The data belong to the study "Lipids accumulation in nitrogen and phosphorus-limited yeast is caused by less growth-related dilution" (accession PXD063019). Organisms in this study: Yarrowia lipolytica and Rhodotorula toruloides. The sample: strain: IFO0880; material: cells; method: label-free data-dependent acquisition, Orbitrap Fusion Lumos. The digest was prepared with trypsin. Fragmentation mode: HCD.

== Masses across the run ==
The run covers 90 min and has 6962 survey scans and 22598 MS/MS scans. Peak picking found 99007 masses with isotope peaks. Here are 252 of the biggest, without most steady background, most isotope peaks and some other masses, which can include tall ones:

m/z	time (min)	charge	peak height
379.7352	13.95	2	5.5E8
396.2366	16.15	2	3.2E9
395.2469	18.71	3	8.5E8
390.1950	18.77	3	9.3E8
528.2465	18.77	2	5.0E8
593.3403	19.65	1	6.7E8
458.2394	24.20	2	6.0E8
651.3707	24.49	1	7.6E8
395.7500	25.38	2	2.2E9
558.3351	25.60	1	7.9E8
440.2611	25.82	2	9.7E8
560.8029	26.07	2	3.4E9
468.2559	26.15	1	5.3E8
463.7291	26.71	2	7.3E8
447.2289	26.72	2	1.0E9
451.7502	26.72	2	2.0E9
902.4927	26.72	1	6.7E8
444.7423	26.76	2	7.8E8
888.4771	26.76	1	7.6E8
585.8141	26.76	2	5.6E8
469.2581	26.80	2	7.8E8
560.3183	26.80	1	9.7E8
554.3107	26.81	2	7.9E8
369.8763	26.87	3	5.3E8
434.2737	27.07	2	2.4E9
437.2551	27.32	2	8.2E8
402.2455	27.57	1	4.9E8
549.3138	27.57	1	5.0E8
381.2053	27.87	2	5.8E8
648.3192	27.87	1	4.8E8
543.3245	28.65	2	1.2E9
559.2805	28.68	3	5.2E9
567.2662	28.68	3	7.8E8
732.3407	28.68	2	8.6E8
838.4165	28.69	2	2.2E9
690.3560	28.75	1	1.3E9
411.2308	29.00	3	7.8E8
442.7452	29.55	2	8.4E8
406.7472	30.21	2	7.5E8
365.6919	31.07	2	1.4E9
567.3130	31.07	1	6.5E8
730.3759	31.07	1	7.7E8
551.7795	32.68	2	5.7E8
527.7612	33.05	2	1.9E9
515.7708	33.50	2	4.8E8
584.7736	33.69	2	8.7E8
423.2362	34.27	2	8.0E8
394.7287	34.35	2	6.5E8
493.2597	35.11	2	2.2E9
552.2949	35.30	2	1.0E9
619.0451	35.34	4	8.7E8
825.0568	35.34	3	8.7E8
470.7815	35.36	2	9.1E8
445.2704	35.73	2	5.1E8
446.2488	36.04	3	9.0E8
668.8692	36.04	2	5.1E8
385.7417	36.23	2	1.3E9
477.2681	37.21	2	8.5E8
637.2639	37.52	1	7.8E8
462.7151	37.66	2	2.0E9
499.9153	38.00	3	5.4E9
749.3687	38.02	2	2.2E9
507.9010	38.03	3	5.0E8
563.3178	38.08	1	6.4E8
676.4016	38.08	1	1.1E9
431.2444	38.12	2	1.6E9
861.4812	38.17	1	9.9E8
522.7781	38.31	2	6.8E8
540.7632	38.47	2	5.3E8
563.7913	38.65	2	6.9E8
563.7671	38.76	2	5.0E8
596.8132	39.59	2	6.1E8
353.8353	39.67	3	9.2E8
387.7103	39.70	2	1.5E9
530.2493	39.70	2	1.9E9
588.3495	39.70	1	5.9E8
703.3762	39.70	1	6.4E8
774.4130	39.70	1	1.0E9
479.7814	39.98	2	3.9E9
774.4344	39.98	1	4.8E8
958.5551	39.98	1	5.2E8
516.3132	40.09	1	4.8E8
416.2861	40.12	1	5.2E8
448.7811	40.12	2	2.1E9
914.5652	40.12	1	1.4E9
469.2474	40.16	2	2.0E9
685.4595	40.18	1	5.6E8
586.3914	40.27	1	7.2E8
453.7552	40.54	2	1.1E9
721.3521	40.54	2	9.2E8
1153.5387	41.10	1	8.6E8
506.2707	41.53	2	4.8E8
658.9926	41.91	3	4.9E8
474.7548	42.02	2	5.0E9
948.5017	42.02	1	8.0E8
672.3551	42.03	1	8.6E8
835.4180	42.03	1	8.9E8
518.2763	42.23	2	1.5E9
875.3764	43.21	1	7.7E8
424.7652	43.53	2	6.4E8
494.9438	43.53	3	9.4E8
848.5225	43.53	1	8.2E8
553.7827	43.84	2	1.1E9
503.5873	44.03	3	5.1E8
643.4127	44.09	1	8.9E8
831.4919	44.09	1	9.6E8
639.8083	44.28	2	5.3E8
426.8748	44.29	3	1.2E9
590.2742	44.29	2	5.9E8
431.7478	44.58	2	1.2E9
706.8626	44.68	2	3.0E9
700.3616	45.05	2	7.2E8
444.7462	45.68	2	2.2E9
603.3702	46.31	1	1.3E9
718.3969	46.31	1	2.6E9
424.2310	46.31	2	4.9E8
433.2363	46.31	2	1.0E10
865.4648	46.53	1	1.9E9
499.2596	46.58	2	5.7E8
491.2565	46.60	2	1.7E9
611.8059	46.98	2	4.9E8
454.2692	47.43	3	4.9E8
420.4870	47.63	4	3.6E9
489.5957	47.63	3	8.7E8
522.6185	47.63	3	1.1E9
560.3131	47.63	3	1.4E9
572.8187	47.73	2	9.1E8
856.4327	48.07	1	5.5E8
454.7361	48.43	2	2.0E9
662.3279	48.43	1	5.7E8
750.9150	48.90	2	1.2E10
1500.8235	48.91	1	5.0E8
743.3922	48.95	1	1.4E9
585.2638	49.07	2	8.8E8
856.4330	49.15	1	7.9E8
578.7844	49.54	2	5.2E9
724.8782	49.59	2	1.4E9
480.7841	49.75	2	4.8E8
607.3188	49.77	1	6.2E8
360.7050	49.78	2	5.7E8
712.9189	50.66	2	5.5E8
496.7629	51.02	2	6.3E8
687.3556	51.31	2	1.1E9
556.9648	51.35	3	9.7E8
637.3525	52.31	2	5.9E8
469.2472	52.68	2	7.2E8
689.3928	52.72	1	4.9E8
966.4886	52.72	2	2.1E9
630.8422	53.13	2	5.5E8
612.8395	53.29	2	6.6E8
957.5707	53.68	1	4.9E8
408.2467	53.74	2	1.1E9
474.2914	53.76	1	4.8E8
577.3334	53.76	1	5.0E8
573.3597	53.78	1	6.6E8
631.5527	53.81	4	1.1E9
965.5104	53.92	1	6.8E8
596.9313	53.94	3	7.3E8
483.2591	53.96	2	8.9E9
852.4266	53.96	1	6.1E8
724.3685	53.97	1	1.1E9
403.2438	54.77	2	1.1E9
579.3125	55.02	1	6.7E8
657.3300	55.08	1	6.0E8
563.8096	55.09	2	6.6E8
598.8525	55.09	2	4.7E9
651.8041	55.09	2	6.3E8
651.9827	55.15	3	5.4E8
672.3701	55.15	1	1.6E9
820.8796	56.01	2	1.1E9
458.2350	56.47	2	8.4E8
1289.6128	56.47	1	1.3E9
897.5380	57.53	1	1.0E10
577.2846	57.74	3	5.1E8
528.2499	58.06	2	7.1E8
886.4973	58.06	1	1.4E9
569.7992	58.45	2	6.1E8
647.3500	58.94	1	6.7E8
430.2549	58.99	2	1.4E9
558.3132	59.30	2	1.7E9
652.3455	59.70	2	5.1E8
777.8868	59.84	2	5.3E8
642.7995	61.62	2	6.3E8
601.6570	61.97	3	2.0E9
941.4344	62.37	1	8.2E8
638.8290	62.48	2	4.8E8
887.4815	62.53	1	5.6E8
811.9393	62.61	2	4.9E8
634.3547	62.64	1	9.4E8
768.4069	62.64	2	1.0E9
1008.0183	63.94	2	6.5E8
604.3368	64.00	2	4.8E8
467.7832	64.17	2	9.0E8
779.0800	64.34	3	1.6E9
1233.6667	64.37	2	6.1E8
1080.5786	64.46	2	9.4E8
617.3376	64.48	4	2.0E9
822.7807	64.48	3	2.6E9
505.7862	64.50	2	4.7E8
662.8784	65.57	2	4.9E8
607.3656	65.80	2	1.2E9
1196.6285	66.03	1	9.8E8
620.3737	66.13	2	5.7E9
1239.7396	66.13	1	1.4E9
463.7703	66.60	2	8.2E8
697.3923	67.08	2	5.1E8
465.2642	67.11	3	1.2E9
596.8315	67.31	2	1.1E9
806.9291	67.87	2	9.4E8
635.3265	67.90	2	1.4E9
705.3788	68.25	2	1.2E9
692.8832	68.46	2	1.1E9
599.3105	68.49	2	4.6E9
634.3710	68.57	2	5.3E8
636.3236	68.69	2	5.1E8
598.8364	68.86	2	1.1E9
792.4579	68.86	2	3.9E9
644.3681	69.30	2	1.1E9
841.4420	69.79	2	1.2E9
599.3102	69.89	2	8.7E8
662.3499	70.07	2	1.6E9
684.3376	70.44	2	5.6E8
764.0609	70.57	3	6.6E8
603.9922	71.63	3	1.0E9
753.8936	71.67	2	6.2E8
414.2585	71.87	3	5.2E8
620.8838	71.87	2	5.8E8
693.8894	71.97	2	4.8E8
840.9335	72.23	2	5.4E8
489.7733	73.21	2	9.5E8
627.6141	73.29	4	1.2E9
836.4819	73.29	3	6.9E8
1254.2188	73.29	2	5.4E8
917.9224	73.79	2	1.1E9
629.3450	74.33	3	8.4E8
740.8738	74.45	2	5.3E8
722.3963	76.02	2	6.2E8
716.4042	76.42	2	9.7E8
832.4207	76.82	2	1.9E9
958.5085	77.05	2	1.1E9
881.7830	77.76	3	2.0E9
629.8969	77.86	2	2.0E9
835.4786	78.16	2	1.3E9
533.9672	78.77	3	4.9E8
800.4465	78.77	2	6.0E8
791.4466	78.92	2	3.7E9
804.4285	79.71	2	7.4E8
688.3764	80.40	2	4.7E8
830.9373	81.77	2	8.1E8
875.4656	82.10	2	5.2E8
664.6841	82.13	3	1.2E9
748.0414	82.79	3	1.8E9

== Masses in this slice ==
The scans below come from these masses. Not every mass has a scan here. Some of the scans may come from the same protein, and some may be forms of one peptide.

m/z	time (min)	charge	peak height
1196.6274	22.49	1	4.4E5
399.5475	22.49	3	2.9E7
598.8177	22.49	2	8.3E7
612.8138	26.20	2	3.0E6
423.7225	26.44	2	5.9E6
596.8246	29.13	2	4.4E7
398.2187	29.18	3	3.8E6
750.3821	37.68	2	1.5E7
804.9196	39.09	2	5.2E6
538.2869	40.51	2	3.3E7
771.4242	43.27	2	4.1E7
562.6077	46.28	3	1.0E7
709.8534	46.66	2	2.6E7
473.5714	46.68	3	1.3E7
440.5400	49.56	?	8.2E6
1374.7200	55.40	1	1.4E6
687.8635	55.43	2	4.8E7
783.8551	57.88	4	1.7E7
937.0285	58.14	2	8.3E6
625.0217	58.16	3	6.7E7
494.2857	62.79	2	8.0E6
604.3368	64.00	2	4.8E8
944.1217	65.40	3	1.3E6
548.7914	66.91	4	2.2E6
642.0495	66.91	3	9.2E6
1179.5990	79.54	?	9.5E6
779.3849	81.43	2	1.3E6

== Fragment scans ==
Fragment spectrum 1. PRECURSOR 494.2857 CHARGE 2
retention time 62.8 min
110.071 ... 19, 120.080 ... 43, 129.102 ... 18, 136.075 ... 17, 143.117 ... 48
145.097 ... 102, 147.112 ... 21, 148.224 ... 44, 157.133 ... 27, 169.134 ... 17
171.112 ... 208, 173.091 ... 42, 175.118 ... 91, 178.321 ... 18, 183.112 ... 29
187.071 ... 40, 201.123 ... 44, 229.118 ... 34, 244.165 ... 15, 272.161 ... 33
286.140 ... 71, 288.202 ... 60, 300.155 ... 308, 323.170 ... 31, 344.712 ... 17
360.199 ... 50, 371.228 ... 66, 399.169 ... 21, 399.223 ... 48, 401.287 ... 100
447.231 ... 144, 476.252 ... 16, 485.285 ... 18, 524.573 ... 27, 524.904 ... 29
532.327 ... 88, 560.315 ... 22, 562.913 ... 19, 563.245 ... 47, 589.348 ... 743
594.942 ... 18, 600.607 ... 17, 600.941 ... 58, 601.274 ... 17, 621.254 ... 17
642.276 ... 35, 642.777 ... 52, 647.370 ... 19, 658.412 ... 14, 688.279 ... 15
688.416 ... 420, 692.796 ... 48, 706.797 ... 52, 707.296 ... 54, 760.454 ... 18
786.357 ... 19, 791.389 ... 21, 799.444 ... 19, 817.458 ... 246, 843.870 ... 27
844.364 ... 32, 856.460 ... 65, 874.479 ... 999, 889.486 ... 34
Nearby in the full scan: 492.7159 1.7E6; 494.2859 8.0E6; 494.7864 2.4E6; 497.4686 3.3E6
Proposed sequence: IGEVGMLLR (0.99)
Source protein: Large ribosomal subunit protein bL28m (FGENESH: predicted gene_2.199, A0A0K3C661)
Identified fragments:
  175.118 y1 +R
  288.202 y2 +L
  401.287 y3 +L
  532.327 y4 +M
  589.348 y5 +G
  688.416 y6 +V
  344.712 y6 2+
  817.458 y7 +E
  874.479 y8 +G
  171.112 b2 +IG
  300.155 b3 +E
  399.223 b4 +V
  799.444 y7-H2O
  143.117 a2
  272.161 a3
  371.228 a4
  485.285 parent-H2O 2+
  187.071 int. GE
  201.123 int. EV-CO
  229.118 int. EV
  286.140 int. GEV

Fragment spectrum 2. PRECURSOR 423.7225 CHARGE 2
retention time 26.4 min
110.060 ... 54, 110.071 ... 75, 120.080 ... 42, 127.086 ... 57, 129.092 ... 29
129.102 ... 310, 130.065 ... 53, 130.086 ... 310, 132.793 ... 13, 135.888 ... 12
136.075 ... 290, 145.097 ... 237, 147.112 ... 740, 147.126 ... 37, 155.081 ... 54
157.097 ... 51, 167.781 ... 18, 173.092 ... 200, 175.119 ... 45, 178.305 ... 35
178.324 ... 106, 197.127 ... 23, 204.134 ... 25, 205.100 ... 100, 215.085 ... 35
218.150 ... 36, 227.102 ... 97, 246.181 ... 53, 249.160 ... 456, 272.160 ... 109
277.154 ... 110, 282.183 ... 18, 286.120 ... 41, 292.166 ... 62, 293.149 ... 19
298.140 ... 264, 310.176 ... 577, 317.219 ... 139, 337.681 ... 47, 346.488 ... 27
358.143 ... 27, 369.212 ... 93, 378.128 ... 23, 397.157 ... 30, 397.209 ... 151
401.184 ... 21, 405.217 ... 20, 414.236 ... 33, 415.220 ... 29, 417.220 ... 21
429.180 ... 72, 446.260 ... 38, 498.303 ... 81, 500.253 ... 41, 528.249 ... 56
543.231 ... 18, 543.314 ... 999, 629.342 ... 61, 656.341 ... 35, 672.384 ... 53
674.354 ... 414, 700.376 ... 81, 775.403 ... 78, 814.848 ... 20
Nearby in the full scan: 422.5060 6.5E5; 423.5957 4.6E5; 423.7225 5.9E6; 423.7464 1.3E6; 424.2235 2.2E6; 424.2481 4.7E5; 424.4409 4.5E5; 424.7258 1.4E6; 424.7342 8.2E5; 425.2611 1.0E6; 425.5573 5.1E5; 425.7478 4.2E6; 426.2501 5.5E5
Proposed sequence: ATMPEAVK (0.99)
Source protein: Large ribosomal subunit protein mL45 (FGENESH: predicted gene_3.263, A0A0K3CFH2)
Identified fragments:
  147.112 y1 +K
  246.181 y2 +V
  317.219 y3 +A
  446.260 y4 +E
  543.314 y5 +P
  272.160 y5 2+
  674.354 y6 +M
  337.681 y6 2+
  775.403 y7 +T
  173.092 b2 +AT
  401.184 b4 +MP
  129.102 y1-H2O
  130.086 y1-NH3
  656.341 y6-H2O
  155.081 b2-H2O
  286.120 b3-H2O
  145.097 a2
  227.102 int. PE
  298.140 int. PEA
  358.143 int. MPE
  397.209 int. PEAV
  429.180 int. MPEA

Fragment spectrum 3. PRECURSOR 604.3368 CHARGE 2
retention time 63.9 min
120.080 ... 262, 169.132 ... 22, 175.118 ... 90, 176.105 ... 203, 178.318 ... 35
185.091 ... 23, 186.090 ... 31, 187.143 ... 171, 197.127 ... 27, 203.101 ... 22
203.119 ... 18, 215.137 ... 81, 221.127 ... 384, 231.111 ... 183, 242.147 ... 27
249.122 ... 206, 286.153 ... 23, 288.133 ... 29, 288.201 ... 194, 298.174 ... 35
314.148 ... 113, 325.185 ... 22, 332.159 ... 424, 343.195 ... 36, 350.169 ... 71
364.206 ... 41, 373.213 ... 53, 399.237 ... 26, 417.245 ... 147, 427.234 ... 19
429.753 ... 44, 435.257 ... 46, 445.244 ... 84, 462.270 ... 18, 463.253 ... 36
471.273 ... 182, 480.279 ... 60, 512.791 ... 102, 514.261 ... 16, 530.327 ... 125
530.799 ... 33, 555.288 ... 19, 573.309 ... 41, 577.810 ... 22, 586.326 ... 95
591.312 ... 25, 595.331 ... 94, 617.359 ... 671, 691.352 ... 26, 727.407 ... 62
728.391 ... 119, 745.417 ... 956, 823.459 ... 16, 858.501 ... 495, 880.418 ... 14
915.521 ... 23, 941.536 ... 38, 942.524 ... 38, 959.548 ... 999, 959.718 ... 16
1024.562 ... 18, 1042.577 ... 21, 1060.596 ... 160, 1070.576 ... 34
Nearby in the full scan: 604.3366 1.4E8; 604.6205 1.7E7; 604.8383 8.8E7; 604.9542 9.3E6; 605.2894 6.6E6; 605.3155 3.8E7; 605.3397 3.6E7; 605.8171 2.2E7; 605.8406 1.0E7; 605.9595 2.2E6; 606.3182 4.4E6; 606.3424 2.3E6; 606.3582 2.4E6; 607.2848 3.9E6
Proposed sequence: FTTLQSLEIR (0.99)
Source protein: Large ribosomal subunit protein mL45 (FGENESH: predicted gene_3.263, A0A0K3CFH2)
Identified fragments:
  175.118 y1 +R
  288.201 y2 +I
  417.245 y3 +E
  530.327 y4 +L
  617.359 y5 +S
  745.417 y6 +Q
  373.213 y6 2+
  858.501 y7 +L
  429.753 y7 2+
  959.548 y8 +T
  480.279 y8 2+
  1060.596 y9 +T
  530.799 y9 2+
  249.122 b2 +FT
  350.169 b3 +T
  463.253 b4 +L
  591.312 b5 +Q
  399.237 y3-H2O
  727.407 y6-H2O
  728.391 y6-NH3
  364.206 y6-H2O 2+
  941.536 y8-H2O
  942.524 y8-NH3
  471.273 y8-H2O 2+
  1042.577 y9-H2O
  231.111 b2-H2O
  332.159 b3-H2O
  445.244 b4-H2O
  221.127 a2
  435.257 a4
  595.331 parent-H2O 2+
  185.091 int. TT-H2O
  187.143 int. TL-CO
  197.127 int. TL-H2O
  203.101 int. TT
  215.137 int. TL
  242.147 int. LQ
  325.185 int. TLQ-H2O
  343.195 int. TLQ
  120.080 imm F

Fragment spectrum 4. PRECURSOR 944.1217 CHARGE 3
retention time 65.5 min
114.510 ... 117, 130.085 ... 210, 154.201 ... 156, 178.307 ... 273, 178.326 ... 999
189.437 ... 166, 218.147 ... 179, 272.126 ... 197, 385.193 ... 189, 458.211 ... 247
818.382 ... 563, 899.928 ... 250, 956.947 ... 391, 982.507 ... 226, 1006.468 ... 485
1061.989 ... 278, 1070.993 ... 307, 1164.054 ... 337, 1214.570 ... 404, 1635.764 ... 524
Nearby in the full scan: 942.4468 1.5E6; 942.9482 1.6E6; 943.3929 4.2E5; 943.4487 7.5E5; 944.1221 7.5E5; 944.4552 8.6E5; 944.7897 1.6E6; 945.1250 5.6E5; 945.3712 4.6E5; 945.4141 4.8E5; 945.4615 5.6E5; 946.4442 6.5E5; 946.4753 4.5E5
Proposed sequence: TTSLTSVEVNYPTNFYAAHNISSDAK (0.90)
Source protein: FGENESH: predicted gene_1.535 protein (FGENESH: predicted gene_1.535, A0A0K3C4U7)
Identified fragments:
  218.147 y2 +AK
  1635.764 y15
  818.382 y15 2+
  899.928 y16 2+ +Y
  956.947 y17 2+ +N
  1006.468 y18 2+ +V
  1070.993 y19 2+ +E
  1164.054 y21 2+ +SV
  1214.570 y22 2+ +T
  130.085 y1-NH3
  1061.989 y19-H2O 2+
  272.126 b3-H2O

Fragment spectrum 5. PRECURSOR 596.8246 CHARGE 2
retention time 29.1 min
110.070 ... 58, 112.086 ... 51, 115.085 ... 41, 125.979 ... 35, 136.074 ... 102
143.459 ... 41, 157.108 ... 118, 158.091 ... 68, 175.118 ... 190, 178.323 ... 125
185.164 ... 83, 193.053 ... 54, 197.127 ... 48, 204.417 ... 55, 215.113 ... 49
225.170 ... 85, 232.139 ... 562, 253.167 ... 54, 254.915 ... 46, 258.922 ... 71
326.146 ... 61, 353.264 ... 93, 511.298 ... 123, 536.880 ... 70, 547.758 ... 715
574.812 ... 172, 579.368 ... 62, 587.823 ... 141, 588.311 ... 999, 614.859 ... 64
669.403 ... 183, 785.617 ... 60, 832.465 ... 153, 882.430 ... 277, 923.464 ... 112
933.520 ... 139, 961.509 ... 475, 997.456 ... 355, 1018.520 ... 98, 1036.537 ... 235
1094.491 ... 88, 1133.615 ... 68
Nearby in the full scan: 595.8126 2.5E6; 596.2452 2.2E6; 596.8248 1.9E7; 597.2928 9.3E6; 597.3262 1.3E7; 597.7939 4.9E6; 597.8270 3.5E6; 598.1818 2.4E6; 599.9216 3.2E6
Proposed sequence: RLQTGLYEGR (0.99)
Source protein: Large ribosomal subunit protein bL28m (FGENESH: predicted gene_2.199, A0A0K3C661)
Identified fragments:
  175.118 y1 +R
  232.139 y2 +G
  923.464 y8
  1036.537 y9 +L
  669.403 b6
  832.465 b7 +Y
  961.509 b8 +E
  1018.520 b9 +G
  157.108 y1-H2O
  158.091 y1-NH3
  215.113 y2-NH3
  253.167 b2-NH3
  587.823 parent-H2O 2+
  588.311 parent-NH3 2+
  112.086 imm R-NH3
  136.074 imm Y

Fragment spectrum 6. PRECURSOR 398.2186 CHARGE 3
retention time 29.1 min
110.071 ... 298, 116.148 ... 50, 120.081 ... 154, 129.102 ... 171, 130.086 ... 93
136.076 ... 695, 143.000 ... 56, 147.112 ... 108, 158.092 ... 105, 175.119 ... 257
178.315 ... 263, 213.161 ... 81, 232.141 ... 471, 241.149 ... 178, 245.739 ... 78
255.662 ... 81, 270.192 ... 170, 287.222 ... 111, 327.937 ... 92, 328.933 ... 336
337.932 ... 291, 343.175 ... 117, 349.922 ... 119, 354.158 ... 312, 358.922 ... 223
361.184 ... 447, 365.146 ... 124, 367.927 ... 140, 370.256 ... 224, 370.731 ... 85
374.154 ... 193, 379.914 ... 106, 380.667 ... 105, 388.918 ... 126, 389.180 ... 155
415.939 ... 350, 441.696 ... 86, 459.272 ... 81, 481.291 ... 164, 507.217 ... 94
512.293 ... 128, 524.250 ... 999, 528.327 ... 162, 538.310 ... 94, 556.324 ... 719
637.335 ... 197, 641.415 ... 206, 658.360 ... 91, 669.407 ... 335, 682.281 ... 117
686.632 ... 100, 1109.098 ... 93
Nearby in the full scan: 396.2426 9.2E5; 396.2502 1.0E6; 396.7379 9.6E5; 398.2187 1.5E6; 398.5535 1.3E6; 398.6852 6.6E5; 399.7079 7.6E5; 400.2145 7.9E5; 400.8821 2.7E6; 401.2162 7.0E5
The same neutral mass as scan 5, at another charge and at about the same time. Recurring here: scan 5's b6, y1 and y2.
Proposed sequence: RLQTGLYEGR (0.99)
Source protein: Large ribosomal subunit protein bL28m (FGENESH: predicted gene_2.199, A0A0K3C661)
Identified fragments:
  175.119 y1 +R
  232.141 y2 +G
  361.184 y3 +E
  524.250 y4 +Y
  637.335 y5 +L
  270.192 b2 +RL
  556.324 b5 +QTG
  669.407 b6 +L
  158.092 y1-NH3
  343.175 y3-H2O
  507.217 y4-NH3
  481.291 b4-H2O
  241.149 b4-H2O 2+
  538.310 b5-H2O
  370.256 a3
  528.327 a5
  641.415 a6
  136.076 imm Y

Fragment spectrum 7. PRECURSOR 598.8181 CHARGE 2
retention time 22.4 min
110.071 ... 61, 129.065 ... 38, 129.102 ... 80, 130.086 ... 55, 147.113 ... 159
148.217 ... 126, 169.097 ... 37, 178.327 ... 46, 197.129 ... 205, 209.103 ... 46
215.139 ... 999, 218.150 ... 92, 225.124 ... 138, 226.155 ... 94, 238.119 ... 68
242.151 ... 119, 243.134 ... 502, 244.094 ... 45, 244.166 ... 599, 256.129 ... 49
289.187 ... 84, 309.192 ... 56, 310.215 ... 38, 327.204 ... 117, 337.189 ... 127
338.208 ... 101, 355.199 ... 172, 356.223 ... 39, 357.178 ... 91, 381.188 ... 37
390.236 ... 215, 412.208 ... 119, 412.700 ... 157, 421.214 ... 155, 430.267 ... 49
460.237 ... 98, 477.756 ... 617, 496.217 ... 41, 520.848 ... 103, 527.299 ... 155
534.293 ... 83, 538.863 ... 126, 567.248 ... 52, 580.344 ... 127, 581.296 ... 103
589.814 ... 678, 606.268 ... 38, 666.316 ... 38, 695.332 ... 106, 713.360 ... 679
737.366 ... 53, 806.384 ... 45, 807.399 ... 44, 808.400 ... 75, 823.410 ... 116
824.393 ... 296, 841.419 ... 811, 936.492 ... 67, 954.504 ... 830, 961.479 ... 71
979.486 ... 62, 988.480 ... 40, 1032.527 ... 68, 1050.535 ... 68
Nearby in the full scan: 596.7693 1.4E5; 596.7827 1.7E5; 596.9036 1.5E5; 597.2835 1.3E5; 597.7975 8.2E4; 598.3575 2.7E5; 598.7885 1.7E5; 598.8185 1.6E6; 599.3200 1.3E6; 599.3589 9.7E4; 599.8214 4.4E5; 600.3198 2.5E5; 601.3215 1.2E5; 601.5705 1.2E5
Proposed sequence: EIIQDAHTAAK (0.99)
Source protein: Large ribosomal subunit protein bL28m (FGENESH: predicted gene_2.199, A0A0K3C661)
Identified fragments:
  147.113 y1 +K
  218.150 y2 +A
  289.187 y3 +A
  390.236 y4 +T
  527.299 y5 +H
  713.360 y7 +DA
  357.178 y7 2+
  841.419 y8 +Q
  421.214 y8 2+
  954.504 y9 +I
  477.756 y9 2+
  534.293 y10 2+ +I
  243.134 b2 +EI
  356.223 b3 +I
  807.399 b7
  979.486 b9 +TA
  1050.535 b10 +A
  129.102 y1-H2O
  130.086 y1-NH3
  823.410 y8-H2O
  824.393 y8-NH3
  412.208 y8-H2O 2+
  412.700 y8-NH3 2+
  936.492 y9-H2O
  225.124 b2-H2O
  338.208 b3-H2O
  581.296 b5-H2O
  961.479 b9-H2O
  1032.527 b10-H2O
  215.139 a2
  589.814 parent-H2O 2+
  209.103 int. AH
  242.151 int. IQ
  244.094 int. QD
  381.188 int. AHTA
  110.071 imm H

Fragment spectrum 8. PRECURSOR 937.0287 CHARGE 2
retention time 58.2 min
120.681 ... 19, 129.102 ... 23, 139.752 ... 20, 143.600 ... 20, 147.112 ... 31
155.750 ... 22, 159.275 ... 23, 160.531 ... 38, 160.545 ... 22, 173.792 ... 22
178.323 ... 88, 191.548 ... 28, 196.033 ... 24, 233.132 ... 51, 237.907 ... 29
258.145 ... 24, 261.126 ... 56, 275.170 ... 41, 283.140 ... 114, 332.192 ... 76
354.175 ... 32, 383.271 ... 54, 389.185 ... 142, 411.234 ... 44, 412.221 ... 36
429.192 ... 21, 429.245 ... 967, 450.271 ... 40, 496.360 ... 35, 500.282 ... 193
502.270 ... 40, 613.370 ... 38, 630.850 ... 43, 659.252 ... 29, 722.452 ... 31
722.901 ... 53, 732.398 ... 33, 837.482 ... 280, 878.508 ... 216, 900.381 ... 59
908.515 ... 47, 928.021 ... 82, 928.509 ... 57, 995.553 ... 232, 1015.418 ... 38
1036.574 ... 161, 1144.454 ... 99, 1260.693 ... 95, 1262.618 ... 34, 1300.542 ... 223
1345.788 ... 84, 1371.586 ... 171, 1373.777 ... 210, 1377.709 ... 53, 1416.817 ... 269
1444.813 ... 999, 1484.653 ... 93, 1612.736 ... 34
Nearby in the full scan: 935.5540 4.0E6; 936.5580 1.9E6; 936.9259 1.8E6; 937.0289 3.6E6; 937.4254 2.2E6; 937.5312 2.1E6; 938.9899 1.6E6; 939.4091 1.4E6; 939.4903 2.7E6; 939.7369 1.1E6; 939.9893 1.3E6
Proposed sequence: IIRLPEDASPPALAPGQK (0.99)
Source protein: 26S proteasome regulatory subunit 7 homolog (AAT19DRAFT_15192, A0A2T0A6J9)
Identified fragments:
  147.112 y1 +K
  275.170 y2 +Q
  332.192 y3 +G
  429.245 y4 +P
  500.282 y5 +A
  613.370 y6 +L
  878.508 y9 +PPA
  1036.574 y11 +AS
  1377.709 y14 +PED
  383.271 b3 +IIR
  496.360 b4 +L
  722.452 b6 +PE
  837.482 b7 +D
  908.515 b8 +A
  995.553 b9 +S
  1260.693 b12 +PPA
  630.850 b12 2+
  1373.777 b13 +L
  1444.813 b14 +A
  722.901 b14 2+
  129.102 y1-H2O
  258.145 y2-NH3
  411.234 y4-H2O
  412.221 y4-NH3
  1345.788 a13
  1416.817 a14
  928.021 parent-H2O 2+
  928.509 parent-NH3 2+
  283.140 int. PGQ
  354.175 int. APGQ
  450.271 int. PPALA

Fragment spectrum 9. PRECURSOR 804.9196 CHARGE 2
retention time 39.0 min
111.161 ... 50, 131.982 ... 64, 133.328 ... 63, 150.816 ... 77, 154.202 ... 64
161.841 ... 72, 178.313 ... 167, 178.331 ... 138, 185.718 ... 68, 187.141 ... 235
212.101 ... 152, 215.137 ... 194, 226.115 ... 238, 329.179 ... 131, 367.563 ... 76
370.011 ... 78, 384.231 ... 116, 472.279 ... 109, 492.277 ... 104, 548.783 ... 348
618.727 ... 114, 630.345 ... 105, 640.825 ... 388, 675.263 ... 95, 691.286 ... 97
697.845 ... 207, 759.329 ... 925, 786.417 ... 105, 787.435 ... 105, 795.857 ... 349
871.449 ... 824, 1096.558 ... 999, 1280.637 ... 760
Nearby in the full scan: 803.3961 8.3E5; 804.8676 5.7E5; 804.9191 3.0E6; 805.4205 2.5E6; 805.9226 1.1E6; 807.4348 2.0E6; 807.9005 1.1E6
Proposed sequence: TLNPSPQPGSSAPLSR (0.90)
Source protein: FGENESH: predicted gene_12.1 protein (FGENESH: predicted gene_12.1, A0A0K3CND5)
Identified fragments:
  472.279 y4
  630.345 y6 +SA
  871.449 y9 +PGS
  1096.558 y11 +PQ
  548.783 y11 2+
  1280.637 y13 +PS
  640.825 y13 2+
  697.845 y14 2+ +N
  215.137 b2 +TL
  329.179 b3 +N
  187.141 a2
  212.101 int. NP
  226.115 int. PQ

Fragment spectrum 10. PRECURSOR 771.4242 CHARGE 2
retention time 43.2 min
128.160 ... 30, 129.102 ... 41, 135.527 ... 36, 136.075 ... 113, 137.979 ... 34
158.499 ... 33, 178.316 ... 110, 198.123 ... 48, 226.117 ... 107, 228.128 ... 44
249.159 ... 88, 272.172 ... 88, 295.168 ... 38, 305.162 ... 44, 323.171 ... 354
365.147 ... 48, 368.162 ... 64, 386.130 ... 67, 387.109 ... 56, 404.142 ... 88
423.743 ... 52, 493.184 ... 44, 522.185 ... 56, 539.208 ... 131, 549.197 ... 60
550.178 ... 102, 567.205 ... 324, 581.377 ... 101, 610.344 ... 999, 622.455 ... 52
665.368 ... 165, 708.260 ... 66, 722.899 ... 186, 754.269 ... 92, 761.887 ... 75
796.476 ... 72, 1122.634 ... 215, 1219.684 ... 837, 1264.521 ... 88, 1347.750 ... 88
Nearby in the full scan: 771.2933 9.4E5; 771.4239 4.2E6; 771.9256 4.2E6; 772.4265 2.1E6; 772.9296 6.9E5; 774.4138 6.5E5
Proposed sequence: PPQPPQTSQPVLPR (0.99)
Source protein: RHTO0S23e01222g1_1 (RHTO0S_23e01222g, A0A061BMC8)
Identified fragments:
  272.172 y2 +PR
  581.377 y5 +PVL
  796.476 y7 +SQ
  1122.634 y10 +PQT
  1219.684 y11 +P
  610.344 y11 2+
  1347.750 y12 +Q
  722.899 y13 2+ +P
  323.171 b3 +PPQ
  665.368 y12-H2O 2+
  305.162 b3-H2O
  198.123 int. PQ-CO
  226.117 int. PQ

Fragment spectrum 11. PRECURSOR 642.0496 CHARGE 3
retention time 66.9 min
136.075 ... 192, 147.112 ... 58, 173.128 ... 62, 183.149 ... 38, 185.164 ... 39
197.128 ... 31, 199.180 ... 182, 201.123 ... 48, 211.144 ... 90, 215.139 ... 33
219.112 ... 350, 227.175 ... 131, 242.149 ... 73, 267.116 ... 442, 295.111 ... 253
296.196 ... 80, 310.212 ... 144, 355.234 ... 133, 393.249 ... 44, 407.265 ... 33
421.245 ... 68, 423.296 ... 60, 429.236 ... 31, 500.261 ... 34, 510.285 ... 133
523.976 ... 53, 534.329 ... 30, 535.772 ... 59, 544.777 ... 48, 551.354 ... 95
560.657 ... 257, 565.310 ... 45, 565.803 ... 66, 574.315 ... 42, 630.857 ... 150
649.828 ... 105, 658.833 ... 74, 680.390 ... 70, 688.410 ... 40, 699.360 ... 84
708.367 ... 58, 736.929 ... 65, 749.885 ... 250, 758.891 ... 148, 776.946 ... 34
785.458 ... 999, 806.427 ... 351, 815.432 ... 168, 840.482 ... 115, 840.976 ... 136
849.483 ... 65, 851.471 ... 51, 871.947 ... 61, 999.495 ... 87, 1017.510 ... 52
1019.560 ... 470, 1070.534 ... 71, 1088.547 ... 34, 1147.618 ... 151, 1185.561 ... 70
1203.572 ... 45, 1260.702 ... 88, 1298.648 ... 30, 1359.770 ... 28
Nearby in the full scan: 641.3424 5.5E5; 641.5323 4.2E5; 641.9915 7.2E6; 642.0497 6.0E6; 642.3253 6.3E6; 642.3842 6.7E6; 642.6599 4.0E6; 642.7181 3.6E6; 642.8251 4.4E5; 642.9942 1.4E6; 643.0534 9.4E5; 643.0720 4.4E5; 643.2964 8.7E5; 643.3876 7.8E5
Proposed sequence: ILQPLVIQPAYSNALRK (0.99)
Source protein: VWFA domain-containing protein (AAT19DRAFT_10659, A0A2S9ZZD5)
Identified fragments:
  147.112 y1 +K
  688.410 y6
  851.471 y7 +Y
  1019.560 y9 +PA
  510.285 y9 2+
  1147.618 y10 +Q
  574.315 y10 2+
  1260.702 y11 +I
  630.857 y11 2+
  1359.770 y12 +V
  680.390 y12 2+
  736.929 y13 2+ +L
  785.458 y14 2+ +P
  523.976 y14 3+
  849.483 y15 2+ +Q
  227.175 b2 +IL
  355.234 b3 +Q
  565.310 y10-H2O 2+
  565.803 y10-NH3 2+
  776.946 y14-NH3 2+
  840.482 y15-H2O 2+
  840.976 y15-NH3 2+
  199.180 a2
  183.149 int. PL-CO
  211.144 int. PL
  242.149 int. LQ
  310.212 int. PLV
  423.296 int. PLVI
  551.354 int. PLVIQ
  136.075 imm Y

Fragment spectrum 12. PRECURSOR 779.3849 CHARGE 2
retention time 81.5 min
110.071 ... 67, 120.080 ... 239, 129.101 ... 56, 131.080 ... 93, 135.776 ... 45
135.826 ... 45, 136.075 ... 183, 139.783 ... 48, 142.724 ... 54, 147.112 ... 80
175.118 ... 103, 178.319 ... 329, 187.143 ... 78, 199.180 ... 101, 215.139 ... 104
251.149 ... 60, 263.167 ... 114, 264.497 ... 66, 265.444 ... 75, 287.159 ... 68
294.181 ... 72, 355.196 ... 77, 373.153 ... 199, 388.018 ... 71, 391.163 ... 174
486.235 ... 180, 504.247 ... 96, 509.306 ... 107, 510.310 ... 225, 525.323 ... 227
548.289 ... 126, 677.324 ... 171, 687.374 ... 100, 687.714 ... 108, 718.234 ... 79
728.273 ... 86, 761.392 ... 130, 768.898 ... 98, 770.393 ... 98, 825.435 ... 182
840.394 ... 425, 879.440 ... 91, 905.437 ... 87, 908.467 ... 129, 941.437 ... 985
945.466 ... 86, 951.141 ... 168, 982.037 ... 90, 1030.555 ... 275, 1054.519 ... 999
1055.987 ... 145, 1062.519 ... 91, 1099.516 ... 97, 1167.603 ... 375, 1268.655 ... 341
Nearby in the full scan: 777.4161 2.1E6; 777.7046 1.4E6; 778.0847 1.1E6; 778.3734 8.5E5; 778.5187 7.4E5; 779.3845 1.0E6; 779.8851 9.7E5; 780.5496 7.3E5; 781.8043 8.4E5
Proposed sequence: SAMTLLTYEELMR (0.99)
Source protein: BY PROTMAP: gi|472585697|gb|EMS23248.1| mitochondrial NAD+ transporter [Rhodosporidium toruloides NP11] gi|647400616|emb|CDR46254.1| RHTO0S12e02102g1_1 [Rhodosporidium toruloides] (FGENESH: predicted gene_14.189, A0A0K3CP83)
Identified fragments:
  175.118 y1 +R
  548.289 y4 +ELM
  677.324 y5 +E
  840.394 y6 +Y
  941.437 y7 +T
  1054.519 y8 +L
  1167.603 y9 +L
  1268.655 y10 +T
  391.163 b4
  504.247 b5 +L
  373.153 b4-H2O
  486.235 b5-H2O
  131.080 a2
  187.143 int. TL-CO
  215.139 int. TL
  136.075 imm Y

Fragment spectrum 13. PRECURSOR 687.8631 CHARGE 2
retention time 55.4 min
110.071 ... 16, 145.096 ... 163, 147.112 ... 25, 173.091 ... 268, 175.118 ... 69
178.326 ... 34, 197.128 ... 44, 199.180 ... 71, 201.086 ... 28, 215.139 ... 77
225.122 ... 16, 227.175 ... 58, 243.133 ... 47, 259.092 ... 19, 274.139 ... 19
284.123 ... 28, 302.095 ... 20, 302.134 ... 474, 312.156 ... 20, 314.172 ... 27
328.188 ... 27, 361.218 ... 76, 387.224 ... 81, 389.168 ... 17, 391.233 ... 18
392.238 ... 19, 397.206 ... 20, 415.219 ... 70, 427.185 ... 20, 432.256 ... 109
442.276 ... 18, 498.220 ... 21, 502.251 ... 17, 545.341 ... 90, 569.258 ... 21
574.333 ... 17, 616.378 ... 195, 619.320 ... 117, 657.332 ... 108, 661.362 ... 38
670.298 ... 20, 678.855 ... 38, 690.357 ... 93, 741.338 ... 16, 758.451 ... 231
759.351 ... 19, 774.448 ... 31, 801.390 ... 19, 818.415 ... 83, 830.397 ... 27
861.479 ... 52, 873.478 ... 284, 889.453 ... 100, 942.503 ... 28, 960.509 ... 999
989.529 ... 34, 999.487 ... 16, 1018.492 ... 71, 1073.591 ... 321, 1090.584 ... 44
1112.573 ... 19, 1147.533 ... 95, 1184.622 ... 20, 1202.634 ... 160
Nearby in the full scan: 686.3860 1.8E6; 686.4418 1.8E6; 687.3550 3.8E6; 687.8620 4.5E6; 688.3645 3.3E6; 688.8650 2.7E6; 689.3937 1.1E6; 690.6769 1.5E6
Proposed sequence: TAEISDAAALASVR (0.99)
Source protein: BY PROTMAP: gi|472580433|gb|EMS18233.1| chromatin structure-remodeling complex protein Rsc1 [Rhodosporidium toruloides NP11] gi|647395148|emb|CDR36354.1| RHTO0S02e00848g1_1 [Rhodosporidium toruloides] (FGENESH: predicted gene_1.426, A0A0K3C7U3)
Identified fragments:
  175.118 y1 +R
  361.218 y3 +SV
  432.256 y4 +A
  545.341 y5 +L
  616.378 y6 +A
  758.451 y8 +AA
  873.478 y9 +D
  960.509 y10 +S
  1073.591 y11 +I
  1202.634 y12 +E
  173.091 b2 +TA
  302.134 b3 +E
  415.219 b4 +I
  502.251 b5 +S
  759.351 b8 +DAA
  942.503 y10-H2O
  1184.622 y12-H2O
  284.123 b3-H2O
  397.206 b4-H2O
  670.298 b7-H2O
  741.338 b8-H2O
  145.096 a2
  274.139 a3
  387.224 a4
  678.855 parent-H2O 2+
  201.086 int. AE
  215.139 int. EI-CO
  225.122 int. EI-H2O
  243.133 int. EI
  314.172 int. AEI

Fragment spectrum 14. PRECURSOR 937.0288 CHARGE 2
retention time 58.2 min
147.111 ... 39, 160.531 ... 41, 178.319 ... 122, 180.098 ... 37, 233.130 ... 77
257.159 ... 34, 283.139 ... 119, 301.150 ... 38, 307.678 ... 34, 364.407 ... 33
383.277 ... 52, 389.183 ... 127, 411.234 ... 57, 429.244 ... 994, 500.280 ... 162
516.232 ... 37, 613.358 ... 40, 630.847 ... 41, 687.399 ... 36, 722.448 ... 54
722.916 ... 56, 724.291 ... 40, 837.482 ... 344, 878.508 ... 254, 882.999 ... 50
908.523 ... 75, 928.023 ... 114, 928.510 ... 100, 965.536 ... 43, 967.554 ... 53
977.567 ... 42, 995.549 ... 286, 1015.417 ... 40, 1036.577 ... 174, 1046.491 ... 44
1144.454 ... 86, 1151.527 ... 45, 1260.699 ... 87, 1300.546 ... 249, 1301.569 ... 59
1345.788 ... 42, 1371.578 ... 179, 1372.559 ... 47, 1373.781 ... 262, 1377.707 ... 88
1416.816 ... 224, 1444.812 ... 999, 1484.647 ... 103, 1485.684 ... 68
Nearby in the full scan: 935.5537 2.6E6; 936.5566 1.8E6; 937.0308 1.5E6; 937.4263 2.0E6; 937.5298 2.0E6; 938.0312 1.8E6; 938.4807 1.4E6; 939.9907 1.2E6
Same precursor as scan 8 and at about the same time. The peaks in common include that scan's b14 2+, y1, y4, y5, y6, y9, y11 and y14.
Proposed sequence: IIRLPEDASPPALAPGQK (0.99)
Source protein: 26S proteasome regulatory subunit 7 homolog (AAT19DRAFT_15192, A0A2T0A6J9)
Identified fragments:
  147.111 y1 +K
  429.244 y4 +PGQ
  500.280 y5 +A
  613.358 y6 +L
  878.508 y9 +PPA
  965.536 y10 +S
  1036.577 y11 +A
  1377.707 y14 +PED
  383.277 b3 +IIR
  722.448 b6 +LPE
  837.482 b7 +D
  908.523 b8 +A
  995.549 b9 +S
  1260.699 b12 +PPA
  630.847 b12 2+
  1373.781 b13 +L
  687.399 b13 2+
  1444.812 b14 +A
  722.916 b14 2+
  257.159 y2-H2O
  411.234 y4-H2O
  967.554 a9
  1345.788 a13
  1416.816 a14
  928.023 parent-H2O 2+
  928.510 parent-NH3 2+
  283.139 int. PGQ

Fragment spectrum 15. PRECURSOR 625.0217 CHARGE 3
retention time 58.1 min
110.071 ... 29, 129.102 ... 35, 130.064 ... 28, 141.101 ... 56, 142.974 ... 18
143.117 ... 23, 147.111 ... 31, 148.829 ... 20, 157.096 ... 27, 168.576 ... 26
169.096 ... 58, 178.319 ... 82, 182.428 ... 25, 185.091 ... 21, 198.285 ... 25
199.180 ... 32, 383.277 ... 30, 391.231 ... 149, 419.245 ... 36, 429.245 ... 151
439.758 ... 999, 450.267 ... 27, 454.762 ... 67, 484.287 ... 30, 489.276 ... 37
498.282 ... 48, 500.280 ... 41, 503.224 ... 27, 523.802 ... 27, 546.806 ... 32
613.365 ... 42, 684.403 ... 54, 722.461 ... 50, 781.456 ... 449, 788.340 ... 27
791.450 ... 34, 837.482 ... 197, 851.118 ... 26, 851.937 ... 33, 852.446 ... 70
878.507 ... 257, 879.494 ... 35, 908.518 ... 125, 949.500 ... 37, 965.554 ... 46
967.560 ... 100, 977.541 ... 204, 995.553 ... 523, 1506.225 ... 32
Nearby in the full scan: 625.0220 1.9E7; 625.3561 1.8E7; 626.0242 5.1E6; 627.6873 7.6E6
Same neutral mass as scan 14, in a different charge state and at about the same time. Shared peaks include scan 14's b7, b8, b9, y1, y4, y5, y6 and y9.
Proposed sequence: IIRLPEDASPPALAPGQK (0.99)
Source protein: 26S proteasome regulatory subunit 7 homolog (AAT19DRAFT_15192, A0A2T0A6J9)
Identified fragments:
  147.111 y1 +K
  429.245 y4 +PGQ
  500.280 y5 +A
  613.365 y6 +L
  684.403 y7 +A
  781.456 y8 +P
  391.231 y8 2+
  878.507 y9 +P
  439.758 y9 2+
  383.277 b3 +IIR
  722.461 b6 +LPE
  837.482 b7 +D
  419.245 b7 2+
  908.518 b8 +A
  454.762 b8 2+
  995.553 b9 +S
  498.282 b9 2+
  546.806 b10 2+ +P
  129.102 y1-H2O
  977.541 b9-H2O
  489.276 b9-H2O 2+
  199.180 a2
  967.560 a9
  141.101 int. PA-CO
  157.096 int. SP-CO
  169.096 int. PA
  185.091 int. SP
  450.267 int. PPALA

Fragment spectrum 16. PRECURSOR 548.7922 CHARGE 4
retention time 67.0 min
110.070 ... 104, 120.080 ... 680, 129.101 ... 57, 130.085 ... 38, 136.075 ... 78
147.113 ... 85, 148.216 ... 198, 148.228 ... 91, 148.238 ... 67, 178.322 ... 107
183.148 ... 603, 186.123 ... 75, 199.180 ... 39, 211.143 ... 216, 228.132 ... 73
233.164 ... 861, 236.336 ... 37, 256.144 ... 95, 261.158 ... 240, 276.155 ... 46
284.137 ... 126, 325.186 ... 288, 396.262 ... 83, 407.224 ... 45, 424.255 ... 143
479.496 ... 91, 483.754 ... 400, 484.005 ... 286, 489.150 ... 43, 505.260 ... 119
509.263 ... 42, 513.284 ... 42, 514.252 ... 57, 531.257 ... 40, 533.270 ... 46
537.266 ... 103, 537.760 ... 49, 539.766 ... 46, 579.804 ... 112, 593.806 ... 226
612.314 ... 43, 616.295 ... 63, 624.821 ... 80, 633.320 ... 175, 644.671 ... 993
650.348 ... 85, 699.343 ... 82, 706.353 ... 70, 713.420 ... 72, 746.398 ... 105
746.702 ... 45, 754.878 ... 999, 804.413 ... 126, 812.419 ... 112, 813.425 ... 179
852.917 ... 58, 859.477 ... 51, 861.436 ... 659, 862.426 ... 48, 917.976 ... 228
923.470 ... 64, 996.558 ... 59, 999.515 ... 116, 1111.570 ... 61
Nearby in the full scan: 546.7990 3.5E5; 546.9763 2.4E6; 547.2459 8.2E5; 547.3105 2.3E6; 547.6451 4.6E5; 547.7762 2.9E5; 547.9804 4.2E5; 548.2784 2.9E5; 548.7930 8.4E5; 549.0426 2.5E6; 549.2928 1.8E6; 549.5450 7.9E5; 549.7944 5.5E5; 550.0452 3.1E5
Proposed sequence: unassigned

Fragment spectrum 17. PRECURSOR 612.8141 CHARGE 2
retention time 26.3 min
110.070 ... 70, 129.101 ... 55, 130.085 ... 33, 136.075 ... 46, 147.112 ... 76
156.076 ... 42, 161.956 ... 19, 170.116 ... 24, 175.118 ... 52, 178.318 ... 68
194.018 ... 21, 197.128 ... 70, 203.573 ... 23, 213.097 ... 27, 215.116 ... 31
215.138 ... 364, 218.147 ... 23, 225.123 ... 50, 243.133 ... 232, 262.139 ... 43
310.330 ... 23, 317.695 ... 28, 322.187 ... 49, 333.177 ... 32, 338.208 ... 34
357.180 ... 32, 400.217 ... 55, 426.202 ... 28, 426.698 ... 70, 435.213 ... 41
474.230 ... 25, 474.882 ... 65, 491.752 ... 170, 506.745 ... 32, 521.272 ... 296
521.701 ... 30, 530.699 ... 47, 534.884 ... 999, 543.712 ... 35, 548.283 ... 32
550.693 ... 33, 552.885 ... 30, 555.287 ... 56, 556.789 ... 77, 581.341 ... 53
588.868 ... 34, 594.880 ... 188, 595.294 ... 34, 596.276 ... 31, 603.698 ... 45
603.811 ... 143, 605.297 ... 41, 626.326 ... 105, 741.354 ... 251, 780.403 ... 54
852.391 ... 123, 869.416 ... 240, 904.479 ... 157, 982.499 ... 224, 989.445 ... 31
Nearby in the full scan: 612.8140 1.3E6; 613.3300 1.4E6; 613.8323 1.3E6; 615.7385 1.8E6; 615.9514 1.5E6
Proposed sequence: EIIQDAHEAAK (0.99)
Source protein: a variant or close relative of Large ribosomal subunit protein bL28m (FGENESH: predicted gene_2.199, A0A0K3C661)
Identified fragments:
  147.112 y1 +K
  218.147 y2 +A
  555.287 y5 +HEA
  626.326 y6 +A
  741.354 y7 +D
  869.416 y8 +Q
  435.213 y8 2+
  982.499 y9 +I
  491.752 y9 2+
  548.283 y10 2+ +I
  243.133 b2 +EI
  129.101 y1-H2O
  130.085 y1-NH3
  400.217 y4-H2O
  852.391 y8-NH3
  426.202 y8-H2O 2+
  426.698 y8-NH3 2+
  225.123 b2-H2O
  338.208 b3-H2O
  215.138 a2
  603.811 parent-H2O 2+
  110.070 imm H

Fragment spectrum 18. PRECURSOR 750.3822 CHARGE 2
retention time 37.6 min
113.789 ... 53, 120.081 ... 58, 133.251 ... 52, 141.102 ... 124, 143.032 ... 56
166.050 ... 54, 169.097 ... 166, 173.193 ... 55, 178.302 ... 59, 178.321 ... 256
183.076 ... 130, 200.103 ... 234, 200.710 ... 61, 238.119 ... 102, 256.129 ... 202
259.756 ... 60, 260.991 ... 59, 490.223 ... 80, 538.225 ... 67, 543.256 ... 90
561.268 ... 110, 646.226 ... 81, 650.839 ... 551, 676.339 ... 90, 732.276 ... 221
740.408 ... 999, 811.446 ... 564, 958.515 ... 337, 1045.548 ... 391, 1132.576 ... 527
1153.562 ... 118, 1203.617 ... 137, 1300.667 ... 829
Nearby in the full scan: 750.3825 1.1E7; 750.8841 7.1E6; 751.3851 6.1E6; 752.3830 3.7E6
Proposed sequence: AQPASSFAPTAAQPR (0.99)
Source protein: BY PROTMAP: gi|472580433|gb|EMS18233.1| chromatin structure-remodeling complex protein Rsc1 [Rhodosporidium toruloides NP11] gi|647395148|emb|CDR36354.1| RHTO0S02e00848g1_1 [Rhodosporidium toruloides] (FGENESH: predicted gene_1.426, A0A0K3C7U3)
Identified fragments:
  740.408 y7
  811.446 y8 +A
  958.515 y9 +F
  1045.548 y10 +S
  1132.576 y11 +S
  1203.617 y12 +A
  1300.667 y13 +P
  650.839 y13 2+
  200.103 b2 +AQ
  183.076 b2-NH3
  141.102 int. PA-CO
  169.097 int. PA
  238.119 int. PAS-H2O
  256.129 int. PAS
  561.268 int. PASSFA
  120.081 imm F

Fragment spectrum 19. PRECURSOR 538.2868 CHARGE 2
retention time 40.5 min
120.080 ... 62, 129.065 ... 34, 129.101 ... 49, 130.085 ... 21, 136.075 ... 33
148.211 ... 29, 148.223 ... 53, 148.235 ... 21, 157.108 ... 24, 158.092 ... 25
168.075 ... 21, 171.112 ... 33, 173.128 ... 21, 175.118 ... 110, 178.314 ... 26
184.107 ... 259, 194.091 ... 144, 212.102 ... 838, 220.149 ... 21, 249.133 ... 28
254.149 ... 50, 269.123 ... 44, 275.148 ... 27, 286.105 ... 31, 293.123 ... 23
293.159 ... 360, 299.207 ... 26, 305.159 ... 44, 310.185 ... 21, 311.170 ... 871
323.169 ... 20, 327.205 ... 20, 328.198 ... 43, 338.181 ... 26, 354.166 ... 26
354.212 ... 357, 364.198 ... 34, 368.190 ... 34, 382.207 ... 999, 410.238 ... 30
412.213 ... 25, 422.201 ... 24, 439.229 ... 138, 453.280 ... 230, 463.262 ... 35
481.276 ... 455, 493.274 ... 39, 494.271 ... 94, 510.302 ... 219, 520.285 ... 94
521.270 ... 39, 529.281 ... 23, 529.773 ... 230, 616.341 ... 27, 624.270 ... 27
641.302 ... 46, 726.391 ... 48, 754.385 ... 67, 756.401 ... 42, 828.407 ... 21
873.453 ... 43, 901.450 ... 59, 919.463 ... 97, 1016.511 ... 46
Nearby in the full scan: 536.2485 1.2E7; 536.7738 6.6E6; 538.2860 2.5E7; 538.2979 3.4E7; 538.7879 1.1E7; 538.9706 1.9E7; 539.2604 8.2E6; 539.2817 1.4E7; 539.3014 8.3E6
Proposed sequence: RYYSAIFR (0.85); none of these (0.15)
Source protein: BY PROTMAP: gi|472580433|gb|EMS18233.1| chromatin structure-remodeling complex protein Rsc1 [Rhodosporidium toruloides NP11] gi|647395148|emb|CDR36354.1| RHTO0S02e00848g1_1 [Rhodosporidium toruloides] (FGENESH: predicted gene_1.426, A0A0K3C7U3)
Identified fragments:
  175.118 y1 +R
  756.401 y6
  919.463 y7 +Y
  641.302 b5
  754.385 b6 +I
  901.450 b7 +F
  157.108 y1-H2O
  158.092 y1-NH3
  305.159 y2-NH3
  624.270 b5-NH3
  726.391 a6
  873.453 a7
  529.281 parent-H2O 2+
  529.773 parent-NH3 2+
  120.080 imm F
  136.075 imm Y

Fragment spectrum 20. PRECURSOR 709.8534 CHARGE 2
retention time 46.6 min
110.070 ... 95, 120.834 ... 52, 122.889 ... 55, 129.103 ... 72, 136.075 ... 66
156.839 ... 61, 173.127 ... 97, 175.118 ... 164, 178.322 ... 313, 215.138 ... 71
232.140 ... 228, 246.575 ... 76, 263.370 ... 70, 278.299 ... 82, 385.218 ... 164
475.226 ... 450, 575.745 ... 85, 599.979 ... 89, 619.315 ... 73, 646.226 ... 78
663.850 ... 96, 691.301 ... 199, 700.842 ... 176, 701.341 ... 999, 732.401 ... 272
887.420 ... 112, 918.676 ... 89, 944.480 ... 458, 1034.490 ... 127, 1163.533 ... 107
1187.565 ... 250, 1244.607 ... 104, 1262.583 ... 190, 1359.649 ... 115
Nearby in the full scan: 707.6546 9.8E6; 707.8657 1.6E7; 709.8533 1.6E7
Proposed sequence: RVEFSLPDNEGR (0.99)
Source protein: 26S proteasome regulatory subunit 7 homolog (AAT19DRAFT_15192, A0A2T0A6J9)
Identified fragments:
  175.118 y1 +R
  232.140 y2 +G
  475.226 y4 +NE
  887.420 y8
  1034.490 y9 +F
  1163.533 y10 +E
  385.218 b3 +RVE
  619.315 b5 +FS
  732.401 b6 +L
  944.480 b8 +PD
  1187.565 b10 +NE
  700.842 parent-H2O 2+
  701.341 parent-NH3 2+

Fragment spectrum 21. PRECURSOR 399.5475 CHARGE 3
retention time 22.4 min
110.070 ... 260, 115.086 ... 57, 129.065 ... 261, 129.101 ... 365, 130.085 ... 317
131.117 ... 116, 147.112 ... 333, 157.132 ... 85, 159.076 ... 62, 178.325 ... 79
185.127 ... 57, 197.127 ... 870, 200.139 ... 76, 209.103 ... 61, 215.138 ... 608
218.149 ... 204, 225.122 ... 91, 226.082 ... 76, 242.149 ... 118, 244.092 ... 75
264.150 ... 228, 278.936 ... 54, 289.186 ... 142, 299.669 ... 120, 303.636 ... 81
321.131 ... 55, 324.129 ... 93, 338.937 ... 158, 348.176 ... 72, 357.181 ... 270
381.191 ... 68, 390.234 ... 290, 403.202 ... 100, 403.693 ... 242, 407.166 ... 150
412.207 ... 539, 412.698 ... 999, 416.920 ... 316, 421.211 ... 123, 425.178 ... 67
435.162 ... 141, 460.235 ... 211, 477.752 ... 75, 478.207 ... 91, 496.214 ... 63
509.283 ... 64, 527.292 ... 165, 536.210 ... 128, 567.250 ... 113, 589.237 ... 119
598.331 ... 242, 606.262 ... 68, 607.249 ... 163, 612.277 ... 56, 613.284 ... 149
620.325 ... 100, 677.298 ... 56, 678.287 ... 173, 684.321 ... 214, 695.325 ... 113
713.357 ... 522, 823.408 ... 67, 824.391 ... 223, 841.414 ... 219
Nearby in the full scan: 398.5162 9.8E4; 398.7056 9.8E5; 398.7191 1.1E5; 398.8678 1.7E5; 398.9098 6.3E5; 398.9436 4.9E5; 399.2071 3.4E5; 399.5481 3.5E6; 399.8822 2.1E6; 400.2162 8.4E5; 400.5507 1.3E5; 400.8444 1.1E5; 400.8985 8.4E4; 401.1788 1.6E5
Same neutral mass as scan 7, at another charge and at about the same time. Shared peaks include scan 7's y3, y4, y5, y7, y7 2+, y8, y8 2+ and y9 2+.
Proposed sequence: EIIQDAHTAAK (0.99)
Source protein: Large ribosomal subunit protein bL28m (FGENESH: predicted gene_2.199, A0A0K3C661)
Identified fragments:
  147.112 y1 +K
  218.149 y2 +A
  289.186 y3 +A
  390.234 y4 +T
  527.292 y5 +H
  264.150 y5 2+
  598.331 y6 +A
  299.669 y6 2+
  713.357 y7 +D
  357.181 y7 2+
  841.414 y8 +Q
  421.211 y8 2+
  477.752 y9 2+ +I
  129.101 y1-H2O
  130.085 y1-NH3
  200.139 y2-H2O
  509.283 y5-H2O
  348.176 y7-H2O 2+
  823.408 y8-H2O
  824.391 y8-NH3
  412.207 y8-H2O 2+
  412.698 y8-NH3 2+
  225.122 b2-H2O
  215.138 a2
  209.103 int. AH
  242.149 int. IQ
  244.092 int. QD
  324.129 int. DAH
  425.178 int. DAHT
  110.070 imm H

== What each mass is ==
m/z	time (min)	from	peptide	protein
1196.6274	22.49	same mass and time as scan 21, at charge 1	EIIQDAHTAAK	Large ribosomal subunit protein bL28m (A0A0K3C661)
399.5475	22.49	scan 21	EIIQDAHTAAK	Large ribosomal subunit protein bL28m (A0A0K3C661)
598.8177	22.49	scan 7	EIIQDAHTAAK	Large ribosomal subunit protein bL28m (A0A0K3C661)
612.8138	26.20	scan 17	EIIQDAHEAAK	a variant or close relative of Large ribosomal subunit protein bL28m (A0A0K3C661)
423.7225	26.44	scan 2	ATMPEAVK	Large ribosomal subunit protein mL45 (A0A0K3CFH2)
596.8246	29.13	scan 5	RLQTGLYEGR	Large ribosomal subunit protein bL28m (A0A0K3C661)
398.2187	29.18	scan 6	RLQTGLYEGR	Large ribosomal subunit protein bL28m (A0A0K3C661)
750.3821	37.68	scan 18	AQPASSFAPTAAQPR	BY PROTMAP: gi|472580433|gb|EMS18233.1| chromatin structure-remodeling complex protein Rsc1 [Rhodosporidium toruloides NP11] gi|647395148|emb|CDR36354.1| RHTO0S02e00848g1_1 [Rhodosporidium toruloides] (A0A0K3C7U3)
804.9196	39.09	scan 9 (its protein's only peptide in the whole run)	TLNPSPQPGSSAPLSR	FGENESH: predicted gene_12.1 protein (A0A0K3CND5) (rests on one peptide)
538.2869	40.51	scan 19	RYYSAIFR	BY PROTMAP: gi|472580433|gb|EMS18233.1| chromatin structure-remodeling complex protein Rsc1 [Rhodosporidium toruloides NP11] gi|647395148|emb|CDR36354.1| RHTO0S02e00848g1_1 [Rhodosporidium toruloides] (A0A0K3C7U3)
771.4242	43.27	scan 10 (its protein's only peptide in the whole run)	PPQPPQTSQPVLPR	RHTO0S23e01222g1_1 (A0A061BMC8) (rests on one peptide)
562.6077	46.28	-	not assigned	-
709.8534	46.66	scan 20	RVEFSLPDNEGR	26S proteasome regulatory subunit 7 homolog (A0A2T0A6J9)
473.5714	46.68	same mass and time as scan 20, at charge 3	RVEFSLPDNEGR	26S proteasome regulatory subunit 7 homolog (A0A2T0A6J9)
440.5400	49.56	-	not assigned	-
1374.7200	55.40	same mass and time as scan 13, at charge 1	TAEISDAAALASVR	BY PROTMAP: gi|472580433|gb|EMS18233.1| chromatin structure-remodeling complex protein Rsc1 [Rhodosporidium toruloides NP11] gi|647395148|emb|CDR36354.1| RHTO0S02e00848g1_1 [Rhodosporidium toruloides] (A0A0K3C7U3)
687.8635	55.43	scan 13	TAEISDAAALASVR	BY PROTMAP: gi|472580433|gb|EMS18233.1| chromatin structure-remodeling complex protein Rsc1 [Rhodosporidium toruloides NP11] gi|647395148|emb|CDR36354.1| RHTO0S02e00848g1_1 [Rhodosporidium toruloides] (A0A0K3C7U3)
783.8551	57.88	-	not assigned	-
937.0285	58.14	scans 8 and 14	IIRLPEDASPPALAPGQK	26S proteasome regulatory subunit 7 homolog (A0A2T0A6J9)
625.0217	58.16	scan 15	IIRLPEDASPPALAPGQK	26S proteasome regulatory subunit 7 homolog (A0A2T0A6J9)
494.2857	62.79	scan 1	IGEVGMLLR	Large ribosomal subunit protein bL28m (A0A0K3C661)
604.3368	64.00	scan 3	FTTLQSLEIR	Large ribosomal subunit protein mL45 (A0A0K3CFH2)
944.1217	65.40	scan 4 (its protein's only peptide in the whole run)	TTSLTSVEVNYPTNFYAAHNISSDAK	FGENESH: predicted gene_1.535 protein (A0A0K3C4U7) (rests on one peptide)
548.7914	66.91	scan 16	not assigned	-
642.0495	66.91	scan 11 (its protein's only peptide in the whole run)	ILQPLVIQPAYSNALRK	VWFA domain-containing protein (A0A2S9ZZD5) (rests on one peptide)
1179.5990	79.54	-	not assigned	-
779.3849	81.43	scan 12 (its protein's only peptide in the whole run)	SAMTLLTYEELMR	BY PROTMAP: gi|472585697|gb|EMS23248.1| mitochondrial NAD+ transporter [Rhodosporidium toruloides NP11] gi|647400616|emb|CDR46254.1| RHTO0S12e02102g1_1 [Rhodosporidium toruloides] (A0A0K3CP83) (rests on one peptide)

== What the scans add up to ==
- Scans 1, 5, 6, 7, 17 and 21: 4 peptides of Large ribosomal subunit protein bL28m (FGENESH: predicted gene_2.199, A0A0K3C661) or of its close relatives.
- Scans 2 and 3: 2 peptides of Large ribosomal subunit protein mL45 (FGENESH: predicted gene_3.263, A0A0K3CFH2). These scans cover residues 39-46 and 212-221 of its 276 residues.
- Scans 8, 14, 15 and 20: 2 peptides of 26S proteasome regulatory subunit 7 homolog (AAT19DRAFT_15192, A0A2T0A6J9). These scans cover residues 101-118 and 356-367 of its 449 residues.
- Scans 13, 18 and 19: 3 peptides of BY PROTMAP: gi|472580433|gb|EMS18233.1| chromatin structure-remodeling complex protein Rsc1 [Rhodosporidium toruloides NP11] gi|647395148|emb|CDR36354.1| RHTO0S02e00848g1_1 [Rhodosporidium toruloides] (FGENESH: predicted gene_1.426, A0A0K3C7U3). These scans cover residues 31-38, 398-411 and 655-669 of its 783 residues.